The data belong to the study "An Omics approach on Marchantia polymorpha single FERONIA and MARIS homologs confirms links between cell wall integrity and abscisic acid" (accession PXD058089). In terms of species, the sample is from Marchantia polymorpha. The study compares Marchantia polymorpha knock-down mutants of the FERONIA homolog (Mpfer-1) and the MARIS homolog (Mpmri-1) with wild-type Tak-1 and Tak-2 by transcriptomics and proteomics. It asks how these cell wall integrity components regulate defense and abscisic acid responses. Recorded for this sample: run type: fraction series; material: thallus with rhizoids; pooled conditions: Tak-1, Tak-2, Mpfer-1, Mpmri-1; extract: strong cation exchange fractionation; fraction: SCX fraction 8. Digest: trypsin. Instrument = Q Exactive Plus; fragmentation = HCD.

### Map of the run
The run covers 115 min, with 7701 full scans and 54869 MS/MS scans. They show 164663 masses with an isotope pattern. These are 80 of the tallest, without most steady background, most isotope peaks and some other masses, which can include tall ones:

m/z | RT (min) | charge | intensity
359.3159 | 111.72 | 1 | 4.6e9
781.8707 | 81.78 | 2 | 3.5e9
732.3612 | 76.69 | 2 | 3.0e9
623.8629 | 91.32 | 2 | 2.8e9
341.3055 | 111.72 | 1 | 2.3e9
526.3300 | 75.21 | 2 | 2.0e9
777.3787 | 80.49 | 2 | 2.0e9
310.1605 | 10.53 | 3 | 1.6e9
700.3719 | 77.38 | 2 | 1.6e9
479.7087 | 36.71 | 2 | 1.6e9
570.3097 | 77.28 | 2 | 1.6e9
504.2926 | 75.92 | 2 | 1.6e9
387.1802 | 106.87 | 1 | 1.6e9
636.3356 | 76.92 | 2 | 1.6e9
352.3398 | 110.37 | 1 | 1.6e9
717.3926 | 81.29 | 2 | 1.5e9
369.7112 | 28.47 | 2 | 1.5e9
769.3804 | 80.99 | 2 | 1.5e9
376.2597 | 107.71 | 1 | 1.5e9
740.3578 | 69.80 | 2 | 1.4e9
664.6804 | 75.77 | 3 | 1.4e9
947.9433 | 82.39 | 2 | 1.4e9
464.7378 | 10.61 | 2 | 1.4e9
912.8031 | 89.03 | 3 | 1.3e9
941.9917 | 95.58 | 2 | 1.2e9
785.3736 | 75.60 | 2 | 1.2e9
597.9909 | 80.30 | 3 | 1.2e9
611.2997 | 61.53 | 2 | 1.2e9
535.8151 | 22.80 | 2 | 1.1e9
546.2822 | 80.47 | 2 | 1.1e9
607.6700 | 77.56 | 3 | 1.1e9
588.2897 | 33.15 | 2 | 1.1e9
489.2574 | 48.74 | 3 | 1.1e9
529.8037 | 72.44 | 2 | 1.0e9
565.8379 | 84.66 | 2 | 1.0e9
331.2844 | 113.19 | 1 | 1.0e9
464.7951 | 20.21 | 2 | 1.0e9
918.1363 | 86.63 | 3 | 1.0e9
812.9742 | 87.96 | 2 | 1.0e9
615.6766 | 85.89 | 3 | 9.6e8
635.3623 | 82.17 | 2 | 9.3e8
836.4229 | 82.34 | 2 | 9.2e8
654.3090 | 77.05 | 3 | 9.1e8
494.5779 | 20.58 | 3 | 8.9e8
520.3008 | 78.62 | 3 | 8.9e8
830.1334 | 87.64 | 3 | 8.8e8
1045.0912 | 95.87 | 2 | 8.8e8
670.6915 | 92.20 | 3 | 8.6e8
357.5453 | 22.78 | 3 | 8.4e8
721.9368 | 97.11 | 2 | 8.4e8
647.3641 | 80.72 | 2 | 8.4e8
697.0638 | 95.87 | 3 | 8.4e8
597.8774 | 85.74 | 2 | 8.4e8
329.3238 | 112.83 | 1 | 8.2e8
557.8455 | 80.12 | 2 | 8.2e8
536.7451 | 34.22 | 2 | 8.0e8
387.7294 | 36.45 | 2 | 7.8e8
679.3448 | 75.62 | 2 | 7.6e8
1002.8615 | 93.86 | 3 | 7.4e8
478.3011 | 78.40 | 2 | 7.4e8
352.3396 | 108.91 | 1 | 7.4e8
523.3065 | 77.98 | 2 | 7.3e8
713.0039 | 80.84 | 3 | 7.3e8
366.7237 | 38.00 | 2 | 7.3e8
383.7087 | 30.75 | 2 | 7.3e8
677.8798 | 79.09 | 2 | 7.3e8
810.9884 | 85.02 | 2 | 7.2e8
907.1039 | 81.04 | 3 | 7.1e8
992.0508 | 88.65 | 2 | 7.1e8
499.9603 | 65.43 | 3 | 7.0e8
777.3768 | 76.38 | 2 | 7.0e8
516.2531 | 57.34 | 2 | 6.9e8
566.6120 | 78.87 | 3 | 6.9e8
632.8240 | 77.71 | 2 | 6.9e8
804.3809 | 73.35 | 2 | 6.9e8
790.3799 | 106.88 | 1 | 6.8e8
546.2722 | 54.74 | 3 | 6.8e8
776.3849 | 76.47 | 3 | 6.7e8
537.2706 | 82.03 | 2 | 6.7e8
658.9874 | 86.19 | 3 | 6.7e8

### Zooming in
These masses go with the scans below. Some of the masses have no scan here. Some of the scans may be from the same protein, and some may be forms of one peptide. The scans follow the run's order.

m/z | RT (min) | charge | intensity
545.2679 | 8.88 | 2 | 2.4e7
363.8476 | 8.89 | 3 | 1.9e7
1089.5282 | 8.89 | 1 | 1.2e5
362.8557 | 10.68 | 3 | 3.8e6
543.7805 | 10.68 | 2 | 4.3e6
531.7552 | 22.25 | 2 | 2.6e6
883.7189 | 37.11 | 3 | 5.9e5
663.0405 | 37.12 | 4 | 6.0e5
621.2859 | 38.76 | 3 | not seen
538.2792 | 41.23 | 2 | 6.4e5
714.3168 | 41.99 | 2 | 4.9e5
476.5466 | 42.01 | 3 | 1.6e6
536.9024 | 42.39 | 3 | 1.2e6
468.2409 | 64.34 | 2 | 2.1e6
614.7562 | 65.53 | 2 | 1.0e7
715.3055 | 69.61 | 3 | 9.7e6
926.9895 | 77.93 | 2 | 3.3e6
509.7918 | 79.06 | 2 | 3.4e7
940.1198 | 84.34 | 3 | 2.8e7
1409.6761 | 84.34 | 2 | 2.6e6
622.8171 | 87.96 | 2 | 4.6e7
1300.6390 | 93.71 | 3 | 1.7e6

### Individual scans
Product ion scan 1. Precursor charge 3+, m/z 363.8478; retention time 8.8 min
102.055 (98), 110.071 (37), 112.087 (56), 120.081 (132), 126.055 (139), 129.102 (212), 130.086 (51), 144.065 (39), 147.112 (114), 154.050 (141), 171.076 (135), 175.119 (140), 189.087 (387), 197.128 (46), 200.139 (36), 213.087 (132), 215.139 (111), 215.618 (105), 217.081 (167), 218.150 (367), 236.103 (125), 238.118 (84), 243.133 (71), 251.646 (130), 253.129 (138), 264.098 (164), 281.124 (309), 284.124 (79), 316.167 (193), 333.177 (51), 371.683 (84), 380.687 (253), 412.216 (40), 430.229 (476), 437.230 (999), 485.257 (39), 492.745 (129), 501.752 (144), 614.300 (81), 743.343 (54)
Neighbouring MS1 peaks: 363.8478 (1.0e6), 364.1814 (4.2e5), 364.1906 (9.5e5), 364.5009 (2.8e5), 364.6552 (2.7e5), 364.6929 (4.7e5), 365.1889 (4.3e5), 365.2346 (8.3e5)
Marked peaks: 175.119 = y1 +R, 251.646 = y4²⁺ +GNR, 316.167 = y5²⁺ +E, 380.687 = y6²⁺ +E, 437.230 = y7²⁺ +L, 501.752 = y8²⁺ +E, 217.081 = b2 +SE, 485.257 = y4-NH3, 243.133 = y4-NH3²⁺, 614.300 = y5-NH3, 743.343 = y6-NH3, 371.683 = y6-H2O²⁺, 492.745 = y8-H2O²⁺, 189.087 = a2, 102.055 = immonium E, 112.087 = immonium R-NH3
Best hit: SELEEGNRR, probability 99%
From: starch synthase (Mp_3g25350, A0AAF6B4N0)

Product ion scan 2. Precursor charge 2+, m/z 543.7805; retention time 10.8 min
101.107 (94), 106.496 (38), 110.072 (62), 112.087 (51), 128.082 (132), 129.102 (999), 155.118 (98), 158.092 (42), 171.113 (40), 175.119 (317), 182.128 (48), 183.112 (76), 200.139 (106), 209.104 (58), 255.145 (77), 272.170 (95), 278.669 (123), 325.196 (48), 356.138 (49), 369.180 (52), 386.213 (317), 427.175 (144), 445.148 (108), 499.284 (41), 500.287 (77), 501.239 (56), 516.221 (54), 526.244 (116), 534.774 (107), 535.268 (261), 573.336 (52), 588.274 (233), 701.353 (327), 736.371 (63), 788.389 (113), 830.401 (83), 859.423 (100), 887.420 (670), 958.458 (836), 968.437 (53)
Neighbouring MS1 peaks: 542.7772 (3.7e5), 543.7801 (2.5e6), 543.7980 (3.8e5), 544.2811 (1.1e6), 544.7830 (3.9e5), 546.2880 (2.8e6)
Marked peaks: 175.119 = y1 +R, 272.170 = y2 +P, 386.213 = y3 +N, 501.239 = y4 +D, 588.274 = y5 +S, 830.401 = y7 +EL, 887.420 = y8 +G, 958.458 = y9 +A, 200.139 = b2 +KA, 499.284 = b5 +GEL, 701.353 = b7 +SD, 158.092 = y1-NH3, 255.145 = y2-NH3, 182.128 = b2-H2O, 183.112 = b2-NH3, 369.180 = b4-NH3, 101.107 = a1, 534.774 = precursor-H2O²⁺, 535.268 = precursor-NH3²⁺, 112.087 = immonium R-NH3
Best hit: KAGELSDNPR, probability 99%
From: NAD(P)H-hydrate epimerase (Mp_1g29150, A0AAF6AVG2)

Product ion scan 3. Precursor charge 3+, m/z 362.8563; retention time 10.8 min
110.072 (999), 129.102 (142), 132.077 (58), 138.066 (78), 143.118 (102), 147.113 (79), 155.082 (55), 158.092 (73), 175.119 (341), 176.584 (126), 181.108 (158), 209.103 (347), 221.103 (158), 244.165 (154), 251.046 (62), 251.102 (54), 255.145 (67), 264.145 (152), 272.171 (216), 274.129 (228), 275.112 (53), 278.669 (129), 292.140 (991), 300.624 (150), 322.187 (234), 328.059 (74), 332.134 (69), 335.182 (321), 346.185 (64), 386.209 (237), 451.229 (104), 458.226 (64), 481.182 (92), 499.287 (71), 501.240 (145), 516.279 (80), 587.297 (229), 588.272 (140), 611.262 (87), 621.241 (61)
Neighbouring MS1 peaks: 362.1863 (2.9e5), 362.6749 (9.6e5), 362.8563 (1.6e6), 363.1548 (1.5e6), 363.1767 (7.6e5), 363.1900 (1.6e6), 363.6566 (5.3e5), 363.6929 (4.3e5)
The same neutral mass as scan 2, in a different charge state and at about the same time. Recurring here: that scan's b5, y1, y2, y4 and y5.
Marked peaks: 175.119 = y1 +R, 272.171 = y2 +P, 501.240 = y4 +DN, 588.272 = y5 +S, 499.287 = b5, 158.092 = y1-NH3, 255.145 = y2-NH3
Best hit: KAGELSDNPR, probability 99%
From: NAD(P)H-hydrate epimerase (Mp_1g29150, A0AAF6AVG2)

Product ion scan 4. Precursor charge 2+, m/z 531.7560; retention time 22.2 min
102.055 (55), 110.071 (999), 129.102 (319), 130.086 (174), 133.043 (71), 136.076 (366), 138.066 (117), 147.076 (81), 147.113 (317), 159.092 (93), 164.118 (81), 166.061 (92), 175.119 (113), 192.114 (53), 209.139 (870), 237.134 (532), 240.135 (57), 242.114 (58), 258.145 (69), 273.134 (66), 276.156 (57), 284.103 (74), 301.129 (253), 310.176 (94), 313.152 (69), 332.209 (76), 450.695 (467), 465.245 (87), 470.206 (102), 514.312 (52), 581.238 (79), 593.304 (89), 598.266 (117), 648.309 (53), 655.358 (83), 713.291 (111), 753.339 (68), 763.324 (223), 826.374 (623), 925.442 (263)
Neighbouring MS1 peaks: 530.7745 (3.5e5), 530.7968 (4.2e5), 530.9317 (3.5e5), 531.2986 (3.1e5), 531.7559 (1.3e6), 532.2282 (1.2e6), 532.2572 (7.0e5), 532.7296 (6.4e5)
Marked peaks: 147.113 = y1 +K, 310.176 = y2 +Y, 470.206 = y3 +C[Carbamidomethyl], 598.266 = y4 +Q, 713.291 = y5 +D, 826.374 = y6 +L, 925.442 = y7 +V, 237.134 = b2 +HV, 465.245 = b4 +LD, 593.304 = b5 +Q, 753.339 = b6 +C[Carbamidomethyl], 129.102 = y1-H2O, 130.086 = y1-NH3, 581.238 = y4-NH3, 332.209 = b3-H2O, 209.139 = a2, 110.071 = immonium H, 133.043 = immonium C(cam), 136.076 = immonium Y
Best hit: HVLDQC[Carbamidomethyl]YK, probability 99%
From: NAD(P)H-hydrate epimerase (Mp_1g29150, A0AAF6AVG2)

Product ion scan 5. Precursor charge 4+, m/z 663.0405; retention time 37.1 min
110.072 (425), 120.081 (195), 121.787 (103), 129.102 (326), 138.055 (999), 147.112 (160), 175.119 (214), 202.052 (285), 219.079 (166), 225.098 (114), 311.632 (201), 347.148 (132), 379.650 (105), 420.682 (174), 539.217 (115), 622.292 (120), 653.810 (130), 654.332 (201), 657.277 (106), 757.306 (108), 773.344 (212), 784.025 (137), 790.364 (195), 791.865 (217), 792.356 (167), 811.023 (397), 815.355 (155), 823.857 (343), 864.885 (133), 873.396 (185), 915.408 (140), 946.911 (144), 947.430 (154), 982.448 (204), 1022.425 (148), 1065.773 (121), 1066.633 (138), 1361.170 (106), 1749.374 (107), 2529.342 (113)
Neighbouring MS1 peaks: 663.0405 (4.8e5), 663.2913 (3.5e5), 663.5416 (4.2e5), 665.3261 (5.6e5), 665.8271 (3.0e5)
Marked peaks: 175.119 = y1 +R, 1022.425 = y10, 773.344 = y15²⁺, 823.857 = y16²⁺ +T, 873.396 = y17²⁺ +V, 982.448 = y19²⁺ +AF, 811.023 = y24³⁺, 219.079 = b2 +AM[Oxidation], 864.885 = b17²⁺, 791.865 = y16-CH4SO²⁺, 815.355 = y16-NH3²⁺, 110.072 = immonium H, 120.081 = immonium F
Best hit: AM[Oxidation]GGSEHAFVTGETVHTNGM[Oxidation]EGGGQR, probability 90%
From: Uncharacterized protein (AXG93_2584s1020, A0A176VGE5)

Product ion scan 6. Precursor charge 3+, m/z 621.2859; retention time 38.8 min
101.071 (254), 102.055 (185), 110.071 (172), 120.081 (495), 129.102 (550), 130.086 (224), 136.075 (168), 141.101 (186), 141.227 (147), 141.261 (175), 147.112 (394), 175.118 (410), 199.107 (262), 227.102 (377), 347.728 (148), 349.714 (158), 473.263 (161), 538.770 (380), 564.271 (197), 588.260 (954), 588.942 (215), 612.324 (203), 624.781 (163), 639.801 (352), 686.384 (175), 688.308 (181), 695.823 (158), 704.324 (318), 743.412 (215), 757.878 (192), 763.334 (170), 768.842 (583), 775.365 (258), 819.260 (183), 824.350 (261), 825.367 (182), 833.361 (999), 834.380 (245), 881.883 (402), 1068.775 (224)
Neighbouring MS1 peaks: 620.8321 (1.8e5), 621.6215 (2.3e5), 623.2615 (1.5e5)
Marked peaks: 175.118 = y1 +R, 538.770 = y8²⁺, 639.801 = y10²⁺ +SD, 704.324 = y11²⁺ +E, 768.842 = y12²⁺ +E, 833.361 = y13²⁺ +E, 881.883 = y14²⁺ +P, 588.260 = y14³⁺, 824.350 = y13-H2O²⁺, 199.107 = int(PE-CO), 227.102 = int(PE), 102.055 = immonium E, 110.071 = immonium H, 120.081 = immonium F, 136.075 = immonium Y
Best hit: VPEEESDNYFHSRPR, probability 98%
From: NAD(P)H-hydrate epimerase (Mp_1g29150, A0AAF6AVG2)

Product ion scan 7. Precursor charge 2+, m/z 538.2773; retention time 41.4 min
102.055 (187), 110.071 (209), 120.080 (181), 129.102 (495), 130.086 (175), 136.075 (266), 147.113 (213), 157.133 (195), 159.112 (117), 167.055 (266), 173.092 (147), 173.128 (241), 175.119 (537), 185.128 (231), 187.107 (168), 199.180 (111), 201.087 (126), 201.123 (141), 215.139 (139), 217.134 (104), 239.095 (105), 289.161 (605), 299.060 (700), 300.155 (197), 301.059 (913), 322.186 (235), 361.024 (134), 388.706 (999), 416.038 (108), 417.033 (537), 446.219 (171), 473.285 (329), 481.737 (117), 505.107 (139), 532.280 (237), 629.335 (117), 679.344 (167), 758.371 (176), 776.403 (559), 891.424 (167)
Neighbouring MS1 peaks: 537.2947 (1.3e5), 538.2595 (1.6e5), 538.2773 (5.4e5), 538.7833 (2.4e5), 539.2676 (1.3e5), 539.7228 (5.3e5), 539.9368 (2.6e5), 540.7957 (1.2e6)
Marked peaks: 175.119 = y1 +R, 289.161 = y2 +N, 532.280 = y4 +KD, 679.344 = y5 +F, 776.403 = y6 +P, 388.706 = y6²⁺, 891.424 = y7 +D, 446.219 = y7²⁺, 481.737 = y8²⁺ +A, 185.128 = b2 +LA, 300.155 = b3 +D, 157.133 = a2, 120.080 = immonium F
Best hit: LADPFKDNR, probability 90%
From: Uncharacterized protein (AXG93_2584s1020, A0A176VGE5)

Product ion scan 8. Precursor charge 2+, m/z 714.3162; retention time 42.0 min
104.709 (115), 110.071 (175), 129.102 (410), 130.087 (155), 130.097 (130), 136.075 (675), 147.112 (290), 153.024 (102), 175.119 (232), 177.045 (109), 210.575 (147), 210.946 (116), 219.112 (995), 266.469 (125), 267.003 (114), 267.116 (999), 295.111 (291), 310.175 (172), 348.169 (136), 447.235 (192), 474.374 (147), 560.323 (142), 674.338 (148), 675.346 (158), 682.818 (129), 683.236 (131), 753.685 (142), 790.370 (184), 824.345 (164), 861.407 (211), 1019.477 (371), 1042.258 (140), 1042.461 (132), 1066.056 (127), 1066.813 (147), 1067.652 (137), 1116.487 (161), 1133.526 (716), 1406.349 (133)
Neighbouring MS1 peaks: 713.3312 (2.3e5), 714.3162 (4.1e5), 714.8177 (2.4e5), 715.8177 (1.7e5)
Marked peaks: 147.112 = y1 +K, 310.175 = y2 +Y, 447.235 = y3 +H, 560.323 = y4 +L, 675.346 = y5 +D, 790.370 = y6 +D, 861.407 = y7 +A, 1019.477 = y9 +GT, 1133.526 = y10 +N, 295.111 = b2 +YM, 129.102 = y1-H2O, 130.087 = y1-NH3, 1116.487 = y10-NH3, 267.116 = a2, 110.071 = immonium H, 136.075 = immonium Y
Best hit: YMNGTADDLHYK, probability 99%
From: starch synthase (Mp_3g25350, A0AAF6B4N0)

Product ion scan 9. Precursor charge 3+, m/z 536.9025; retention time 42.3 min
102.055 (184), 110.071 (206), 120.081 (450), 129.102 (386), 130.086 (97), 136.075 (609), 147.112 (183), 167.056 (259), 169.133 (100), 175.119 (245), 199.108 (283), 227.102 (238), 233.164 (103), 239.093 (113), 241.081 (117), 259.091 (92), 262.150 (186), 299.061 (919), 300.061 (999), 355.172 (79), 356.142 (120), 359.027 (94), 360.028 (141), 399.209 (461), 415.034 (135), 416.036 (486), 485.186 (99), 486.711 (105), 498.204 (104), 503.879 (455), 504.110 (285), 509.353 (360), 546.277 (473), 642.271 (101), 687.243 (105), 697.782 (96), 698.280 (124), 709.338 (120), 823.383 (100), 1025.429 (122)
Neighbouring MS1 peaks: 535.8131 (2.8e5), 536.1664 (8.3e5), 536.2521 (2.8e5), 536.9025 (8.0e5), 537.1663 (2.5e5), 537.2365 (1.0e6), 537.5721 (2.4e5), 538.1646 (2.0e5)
Against scan 6, the neutral mass is about 253.15 Da lighter. The peaks in common include that scan's y1. Shifted by that mass, divided by the ion's charge: scan 6's y12²⁺ to 642.271 (y10²⁺ here), y14³⁺ to 503.879 (y12³⁺ here).
Marked peaks: 175.119 = y1 +R, 262.150 = y2 +S, 399.209 = y3 +H, 546.277 = y4 +F, 709.338 = y5 +Y, 355.172 = y5²⁺, 823.383 = y6 +N, 642.271 = y10²⁺, 503.879 = y12³⁺ +PE, 697.782 = y11-H2O²⁺, 698.280 = y11-NH3²⁺, 169.133 = a2, 356.142 = int(PEE), 485.186 = int(PEEE), 687.243 = int(PEEESD), 102.055 = immonium E, 110.071 = immonium H, 120.081 = immonium F, 136.075 = immonium Y
Best hit: VPEEESDNYFHSR, probability 99%
From: NAD(P)H-hydrate epimerase (Mp_1g29150, A0AAF6AVG2)

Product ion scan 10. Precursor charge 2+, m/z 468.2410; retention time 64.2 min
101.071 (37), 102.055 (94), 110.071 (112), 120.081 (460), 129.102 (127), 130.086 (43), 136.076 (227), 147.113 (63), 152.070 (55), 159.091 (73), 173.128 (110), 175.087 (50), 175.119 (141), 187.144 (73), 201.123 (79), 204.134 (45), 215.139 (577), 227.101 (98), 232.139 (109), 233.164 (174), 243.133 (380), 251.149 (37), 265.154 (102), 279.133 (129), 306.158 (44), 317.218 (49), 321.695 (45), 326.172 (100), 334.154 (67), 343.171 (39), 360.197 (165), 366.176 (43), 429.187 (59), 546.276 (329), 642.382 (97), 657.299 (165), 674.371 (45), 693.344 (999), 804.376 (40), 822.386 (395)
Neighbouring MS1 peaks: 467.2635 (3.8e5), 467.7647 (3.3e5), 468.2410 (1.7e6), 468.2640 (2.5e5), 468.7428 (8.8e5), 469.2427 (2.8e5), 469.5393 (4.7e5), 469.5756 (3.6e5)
Marked peaks: 175.119 = y1 +R, 232.139 = y2 +G, 360.197 = y3 +Q, 546.276 = y4 +W, 693.344 = y5 +F, 822.386 = y6 +E, 243.133 = b2 +IE, 343.171 = y3-NH3, 804.376 = y6-H2O, 215.139 = a2, 306.158 = int(FW-CO), 334.154 = int(FW), 101.071 = immonium Q, 102.055 = immonium E, 120.081 = immonium F, 159.091 = immonium W
Best hit: IEFWQGR, probability 99%
From: NAD(P)H-hydrate epimerase (Mp_1g29150, A0AAF6AVG2)

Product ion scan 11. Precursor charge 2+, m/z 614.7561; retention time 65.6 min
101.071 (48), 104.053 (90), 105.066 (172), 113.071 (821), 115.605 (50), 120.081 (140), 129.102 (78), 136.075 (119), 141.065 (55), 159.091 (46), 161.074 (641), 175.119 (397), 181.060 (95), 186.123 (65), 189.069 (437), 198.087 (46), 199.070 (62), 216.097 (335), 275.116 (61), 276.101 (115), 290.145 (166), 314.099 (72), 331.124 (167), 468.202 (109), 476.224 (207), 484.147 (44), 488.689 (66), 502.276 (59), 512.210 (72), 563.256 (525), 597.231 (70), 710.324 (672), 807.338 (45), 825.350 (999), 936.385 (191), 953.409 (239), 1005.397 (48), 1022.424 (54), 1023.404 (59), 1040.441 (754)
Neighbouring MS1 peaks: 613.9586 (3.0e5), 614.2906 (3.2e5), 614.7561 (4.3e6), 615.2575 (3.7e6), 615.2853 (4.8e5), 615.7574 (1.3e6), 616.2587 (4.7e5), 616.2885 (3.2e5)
Marked peaks: 175.119 = y1 +R, 290.145 = y2 +D, 476.224 = y3 +W, 563.256 = y4 +S, 710.324 = y5 +F, 825.350 = y6 +D, 953.409 = y7 +Q, 1040.441 = y8 +S, 189.069 = b2 +GM, 276.101 = b3 +S, 807.338 = y6-H2O, 936.385 = y7-NH3, 468.202 = y7-H2O²⁺, 1022.424 = y8-H2O, 512.210 = y8-NH3²⁺, 161.074 = a2, 198.087 = int(SQ-H2O), 216.097 = int(SQ), 331.124 = int(SQD), 101.071 = immonium Q, 104.053 = immonium M, 120.081 = immonium F, 159.091 = immonium W
Best hit: GMSQDFSWDR, probability 99%
From: starch synthase (Mp_3g25350, A0AAF6B4N0)

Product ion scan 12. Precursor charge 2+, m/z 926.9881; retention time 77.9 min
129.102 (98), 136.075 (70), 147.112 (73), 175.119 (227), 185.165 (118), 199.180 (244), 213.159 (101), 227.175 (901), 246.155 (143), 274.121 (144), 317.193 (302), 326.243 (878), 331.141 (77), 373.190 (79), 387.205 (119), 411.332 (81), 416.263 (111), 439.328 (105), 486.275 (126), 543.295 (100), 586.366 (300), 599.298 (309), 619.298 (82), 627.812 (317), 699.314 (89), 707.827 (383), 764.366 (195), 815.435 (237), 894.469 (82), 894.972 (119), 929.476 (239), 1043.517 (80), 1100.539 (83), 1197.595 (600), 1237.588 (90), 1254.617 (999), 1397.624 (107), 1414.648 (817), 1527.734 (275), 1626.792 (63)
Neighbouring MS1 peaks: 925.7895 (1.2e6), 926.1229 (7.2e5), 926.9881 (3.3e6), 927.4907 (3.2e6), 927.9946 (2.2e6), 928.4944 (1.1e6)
Marked peaks: 175.119 = y1 +R, 246.155 = y2 +A, 317.193 = y3 +A, 416.263 = y4 +V, 586.366 = y6 +GL, 815.435 = y9 +GGD, 929.476 = y10 +N, 1043.517 = y11 +N, 1100.539 = y12 +G, 1197.595 = y13 +P, 599.298 = y13²⁺, 1254.617 = y14 +G, 627.812 = y14²⁺, 1414.648 = y15 +C[Carbamidomethyl], 707.827 = y15²⁺, 1527.734 = y16 +I, 764.366 = y16²⁺, 1626.792 = y17 +V, 227.175 = b2 +IL, 326.243 = b3 +V, 439.328 = b4 +I, 1237.588 = y14-NH3, 619.298 = y14-NH3²⁺, 1397.624 = y15-NH3, 699.314 = y15-NH3²⁺, 199.180 = a2, 411.332 = a4, 185.165 = int(LV-CO), 213.159 = int(LV), 274.121 = int(IC[Carbamidomethyl]), 331.141 = int(IC[Carbamidomethyl]G), 373.190 = int(VIC[Carbamidomethyl]), 486.275 = int(LVIC[Carbamidomethyl])
Best hit: ILVIC[Carbamidomethyl]GPGNNGGDGLVAAR, probability 99%
From: NAD(P)H-hydrate epimerase (Mp_1g29150, A0AAF6AVG2)

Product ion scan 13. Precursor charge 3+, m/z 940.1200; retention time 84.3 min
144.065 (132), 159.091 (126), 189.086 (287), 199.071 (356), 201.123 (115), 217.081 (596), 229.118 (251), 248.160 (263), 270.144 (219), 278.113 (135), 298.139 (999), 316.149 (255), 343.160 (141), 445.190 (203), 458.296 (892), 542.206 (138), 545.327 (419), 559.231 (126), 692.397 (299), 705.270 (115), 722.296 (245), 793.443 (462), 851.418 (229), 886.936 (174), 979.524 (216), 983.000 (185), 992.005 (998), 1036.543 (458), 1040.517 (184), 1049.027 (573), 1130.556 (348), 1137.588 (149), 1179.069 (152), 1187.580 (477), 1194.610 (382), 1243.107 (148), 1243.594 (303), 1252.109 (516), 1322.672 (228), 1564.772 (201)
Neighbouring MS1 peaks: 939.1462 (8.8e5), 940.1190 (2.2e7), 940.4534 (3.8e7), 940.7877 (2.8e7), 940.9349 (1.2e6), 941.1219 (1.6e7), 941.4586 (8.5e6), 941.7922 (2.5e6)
Marked peaks: 248.160 = y2 +TK, 458.296 = y4 +PL, 545.327 = y5 +S, 692.397 = y6 +F, 793.443 = y7 +T, 979.524 = y8 +W, 1036.543 = y9 +G, 1137.588 = y10 +T, 1194.610 = y11 +G, 1322.672 = y13 +GA, 1564.772 = y16 +GGQ, 851.418 = y17²⁺ +H, 886.936 = y18²⁺ +A, 992.005 = y20²⁺ +PI, 1049.027 = y21²⁺ +N, 1130.556 = y22²⁺ +Y, 1187.580 = y23²⁺ +N, 1252.109 = y24²⁺ +E, 217.081 = b2 +DT, 316.149 = b3 +V, 445.190 = b4 +E, 559.231 = b5 +N, 722.296 = b6 +Y, 983.000 = y20-H2O²⁺, 1040.517 = y21-NH3²⁺, 1179.069 = y23-NH3²⁺, 1243.594 = y24-NH3²⁺, 199.071 = b2-H2O, 298.139 = b3-H2O, 542.206 = b5-NH3, 705.270 = b6-NH3, 189.086 = a2, 201.123 = int(TV), 229.118 = int(VE), 278.113 = int(NY), 343.160 = int(VEN), 159.091 = immonium W
Best hit: DTVENYNPIAHGGQGAGTGWTFSPLTK, probability 99%
From: starch synthase (Mp_3g25350, A0AAF6B4N0)

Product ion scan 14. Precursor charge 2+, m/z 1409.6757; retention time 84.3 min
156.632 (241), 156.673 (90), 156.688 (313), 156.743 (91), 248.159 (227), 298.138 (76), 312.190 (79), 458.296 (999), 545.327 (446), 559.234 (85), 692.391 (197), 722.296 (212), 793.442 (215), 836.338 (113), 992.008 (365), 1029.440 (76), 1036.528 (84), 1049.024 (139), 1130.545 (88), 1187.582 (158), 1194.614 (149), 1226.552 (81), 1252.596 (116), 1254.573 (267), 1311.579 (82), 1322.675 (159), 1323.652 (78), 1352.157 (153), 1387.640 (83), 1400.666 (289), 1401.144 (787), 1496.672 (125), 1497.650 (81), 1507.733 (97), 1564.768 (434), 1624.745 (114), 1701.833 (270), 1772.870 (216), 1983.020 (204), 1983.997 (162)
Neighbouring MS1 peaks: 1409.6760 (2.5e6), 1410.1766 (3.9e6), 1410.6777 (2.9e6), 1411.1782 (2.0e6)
The same neutral mass as scan 13, in a different charge state and at about the same time. Recurring here: that scan's y9, y11, y13, y16, y20²⁺, y21²⁺, y22²⁺ and y23²⁺.
Marked peaks: 248.159 = y2 +TK, 458.296 = y4 +PL, 545.327 = y5 +S, 692.391 = y6 +F, 793.442 = y7 +T, 1036.528 = y9 +GW, 1194.614 = y11 +GT, 1322.675 = y13 +GA, 1507.733 = y15 +GQ, 1564.768 = y16 +G, 1701.833 = y17 +H, 1772.870 = y18 +A, 1983.020 = y20 +PI, 992.008 = y20²⁺, 1049.024 = y21²⁺ +N, 1130.545 = y22²⁺ +Y, 1187.582 = y23²⁺ +N, 1352.157 = y26²⁺ +TVE, 559.234 = b5, 722.296 = b6 +Y, 836.338 = b7 +N, 1254.573 = b11, 1311.579 = b12 +G, 1496.672 = b14 +GQ, 1624.745 = b16 +GA, 298.138 = b3-H2O, 1029.440 = b9-NH3, 1400.666 = precursor-H2O²⁺, 1401.144 = precursor-NH3²⁺, 312.190 = int(PLT)
Best hit: DTVENYNPIAHGGQGAGTGWTFSPLTK, probability 99%
From: starch synthase (Mp_3g25350, A0AAF6B4N0)

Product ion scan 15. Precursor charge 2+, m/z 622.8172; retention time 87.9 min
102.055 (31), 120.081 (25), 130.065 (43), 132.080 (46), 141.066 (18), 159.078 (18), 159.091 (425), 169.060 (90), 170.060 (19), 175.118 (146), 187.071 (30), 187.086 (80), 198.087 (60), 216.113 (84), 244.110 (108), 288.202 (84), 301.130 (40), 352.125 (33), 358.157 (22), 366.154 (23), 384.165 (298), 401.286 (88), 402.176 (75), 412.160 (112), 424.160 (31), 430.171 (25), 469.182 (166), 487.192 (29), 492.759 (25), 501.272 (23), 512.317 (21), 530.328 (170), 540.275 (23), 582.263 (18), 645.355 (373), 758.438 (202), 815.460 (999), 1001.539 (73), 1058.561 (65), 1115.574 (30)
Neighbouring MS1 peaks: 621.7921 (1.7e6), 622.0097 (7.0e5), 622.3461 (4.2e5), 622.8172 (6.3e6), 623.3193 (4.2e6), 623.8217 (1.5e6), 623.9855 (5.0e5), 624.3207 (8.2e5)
Marked peaks: 175.118 = y1 +R, 288.202 = y2 +L, 401.286 = y3 +L, 530.328 = y4 +E, 645.355 = y5 +D, 758.438 = y6 +L, 815.460 = y7 +G, 1001.539 = y8 +W, 501.272 = y8²⁺, 1058.561 = y9 +G, 1115.574 = y10 +G, 187.071 = b2 +EG, 430.171 = b4 +GW, 487.192 = b5 +G, 512.317 = y4-H2O, 492.759 = y8-NH3²⁺, 169.060 = b2-H2O, 412.160 = b4-H2O, 469.182 = b5-H2O, 582.263 = b6-H2O, 102.055 = a1, 159.078 = a2, 402.176 = a4, 301.130 = int(GGW), 358.157 = int(LDE), 159.091 = immonium W
Best hit: EGGWGLDELLR, probability 99%
From: starch synthase (Mp_3g25350, A0AAF6B4N0)

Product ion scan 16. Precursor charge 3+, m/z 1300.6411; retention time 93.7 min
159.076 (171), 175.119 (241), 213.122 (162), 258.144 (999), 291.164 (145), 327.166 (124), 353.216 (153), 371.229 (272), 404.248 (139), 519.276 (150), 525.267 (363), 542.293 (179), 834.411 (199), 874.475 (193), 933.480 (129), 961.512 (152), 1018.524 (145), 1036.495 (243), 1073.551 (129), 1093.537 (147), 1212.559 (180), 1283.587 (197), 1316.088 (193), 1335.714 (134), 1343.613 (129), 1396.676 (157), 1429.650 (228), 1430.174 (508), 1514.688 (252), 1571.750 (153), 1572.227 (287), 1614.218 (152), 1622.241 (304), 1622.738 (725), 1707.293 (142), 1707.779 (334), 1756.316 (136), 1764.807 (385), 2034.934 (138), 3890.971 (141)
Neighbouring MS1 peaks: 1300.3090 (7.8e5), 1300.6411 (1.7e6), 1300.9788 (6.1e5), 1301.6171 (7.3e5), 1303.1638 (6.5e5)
Marked peaks: 291.164 = y3 +SGK, 404.248 = y4 +I, 519.276 = y5 +D, 834.411 = y8 +SLD, 1212.559 = y11 +SQY, 1283.587 = y12 +A, 1396.676 = y13 +L, 1036.495 = y19²⁺, 1093.537 = y20²⁺ +N, 1429.650 = y25²⁺, 1514.688 = y27²⁺ +GI, 1572.227 = y28²⁺ +N[Deamidated], 1622.738 = y29²⁺ +T, 1707.779 = y31²⁺ +GI, 1764.807 = y32²⁺ +N, 159.076 = b2 +SA, 258.144 = b3 +V, 371.229 = b4 +I, 542.293 = b6 +NG, 1614.218 = y29-NH3²⁺, 1756.316 = y32-NH3²⁺, 353.216 = b4-H2O, 525.267 = b6-NH3
Best hit: SAVINGITN[Deamidated]GIDIEEWNPATDKYLASQYSLDDISGK at M+1, probability 75%; SAVINGITNGIDIEEWNPATDKYLASQYSLDDISGK at M+2, probability 10%
The 1 Da shift has two readings: isotope or deamidation.
From: starch synthase (Mp_3g25350, A0AAF6B4N0)

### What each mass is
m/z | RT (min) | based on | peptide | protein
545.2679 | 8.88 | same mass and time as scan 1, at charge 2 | SELEEGNRR | starch synthase (A0AAF6B4N0)
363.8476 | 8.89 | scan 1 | SELEEGNRR | starch synthase (A0AAF6B4N0)
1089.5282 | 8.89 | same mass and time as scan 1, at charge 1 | SELEEGNRR | starch synthase (A0AAF6B4N0)
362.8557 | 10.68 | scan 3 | KAGELSDNPR | NAD(P)H-hydrate epimerase (A0AAF6AVG2)
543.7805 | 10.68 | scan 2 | KAGELSDNPR | NAD(P)H-hydrate epimerase (A0AAF6AVG2)
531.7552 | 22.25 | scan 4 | HVLDQC[Carbamidomethyl]YK | NAD(P)H-hydrate epimerase (A0AAF6AVG2)
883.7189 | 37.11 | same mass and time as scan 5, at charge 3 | AM[Oxidation]GGSEHAFVTGETVHTNGM[Oxidation]EGGGQR | Uncharacterized protein (A0A176VGE5)
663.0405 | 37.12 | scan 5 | AM[Oxidation]GGSEHAFVTGETVHTNGM[Oxidation]EGGGQR | Uncharacterized protein (A0A176VGE5)
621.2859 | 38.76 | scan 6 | VPEEESDNYFHSRPR | NAD(P)H-hydrate epimerase (A0AAF6AVG2)
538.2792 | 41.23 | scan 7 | LADPFKDNR | Uncharacterized protein (A0A176VGE5)
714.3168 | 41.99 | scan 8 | YMNGTADDLHYK | starch synthase (A0AAF6B4N0)
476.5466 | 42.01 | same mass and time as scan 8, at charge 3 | YMNGTADDLHYK | starch synthase (A0AAF6B4N0)
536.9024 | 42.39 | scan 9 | VPEEESDNYFHSR | NAD(P)H-hydrate epimerase (A0AAF6AVG2)
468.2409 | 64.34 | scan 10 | IEFWQGR | NAD(P)H-hydrate epimerase (A0AAF6AVG2)
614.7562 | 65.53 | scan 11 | GMSQDFSWDR | starch synthase (A0AAF6B4N0)
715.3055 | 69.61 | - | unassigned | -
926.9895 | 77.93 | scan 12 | ILVIC[Carbamidomethyl]GPGNNGGDGLVAAR | NAD(P)H-hydrate epimerase (A0AAF6AVG2)
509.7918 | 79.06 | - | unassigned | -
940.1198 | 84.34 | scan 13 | DTVENYNPIAHGGQGAGTGWTFSPLTK | starch synthase (A0AAF6B4N0)
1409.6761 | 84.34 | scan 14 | DTVENYNPIAHGGQGAGTGWTFSPLTK | starch synthase (A0AAF6B4N0)
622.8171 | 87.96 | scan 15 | EGGWGLDELLR | starch synthase (A0AAF6B4N0)
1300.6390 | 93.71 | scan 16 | SAVINGITN[Deamidated]GIDIEEWNPATDKYLASQYSLDDISGK at M+1 (uncertain) | starch synthase (A0AAF6B4N0)

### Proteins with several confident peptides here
- Scans 1, 8, 11, 13, 14, 15 and 16: 6 peptides of starch synthase (Mp_3g25350, A0AAF6B4N0). These scans cover residues 153-161, 209-220, 415-425, 428-463, 593-619 and 647-656 of its 675 residues.
- Scans 2, 3, 4, 6, 9, 10 and 12: 6 peptides of NAD(P)H-hydrate epimerase (Mp_1g29150, A0AAF6AVG2). These scans cover residues 188-206, 461-470, 493-507, 526-533 and 561-567 of its 596 residues.
- Scans 5 and 7: 2 peptides of Uncharacterized protein (AXG93_2584s1020, A0A176VGE5). These scans cover residues 443-468 and 633-641 of its 673 residues.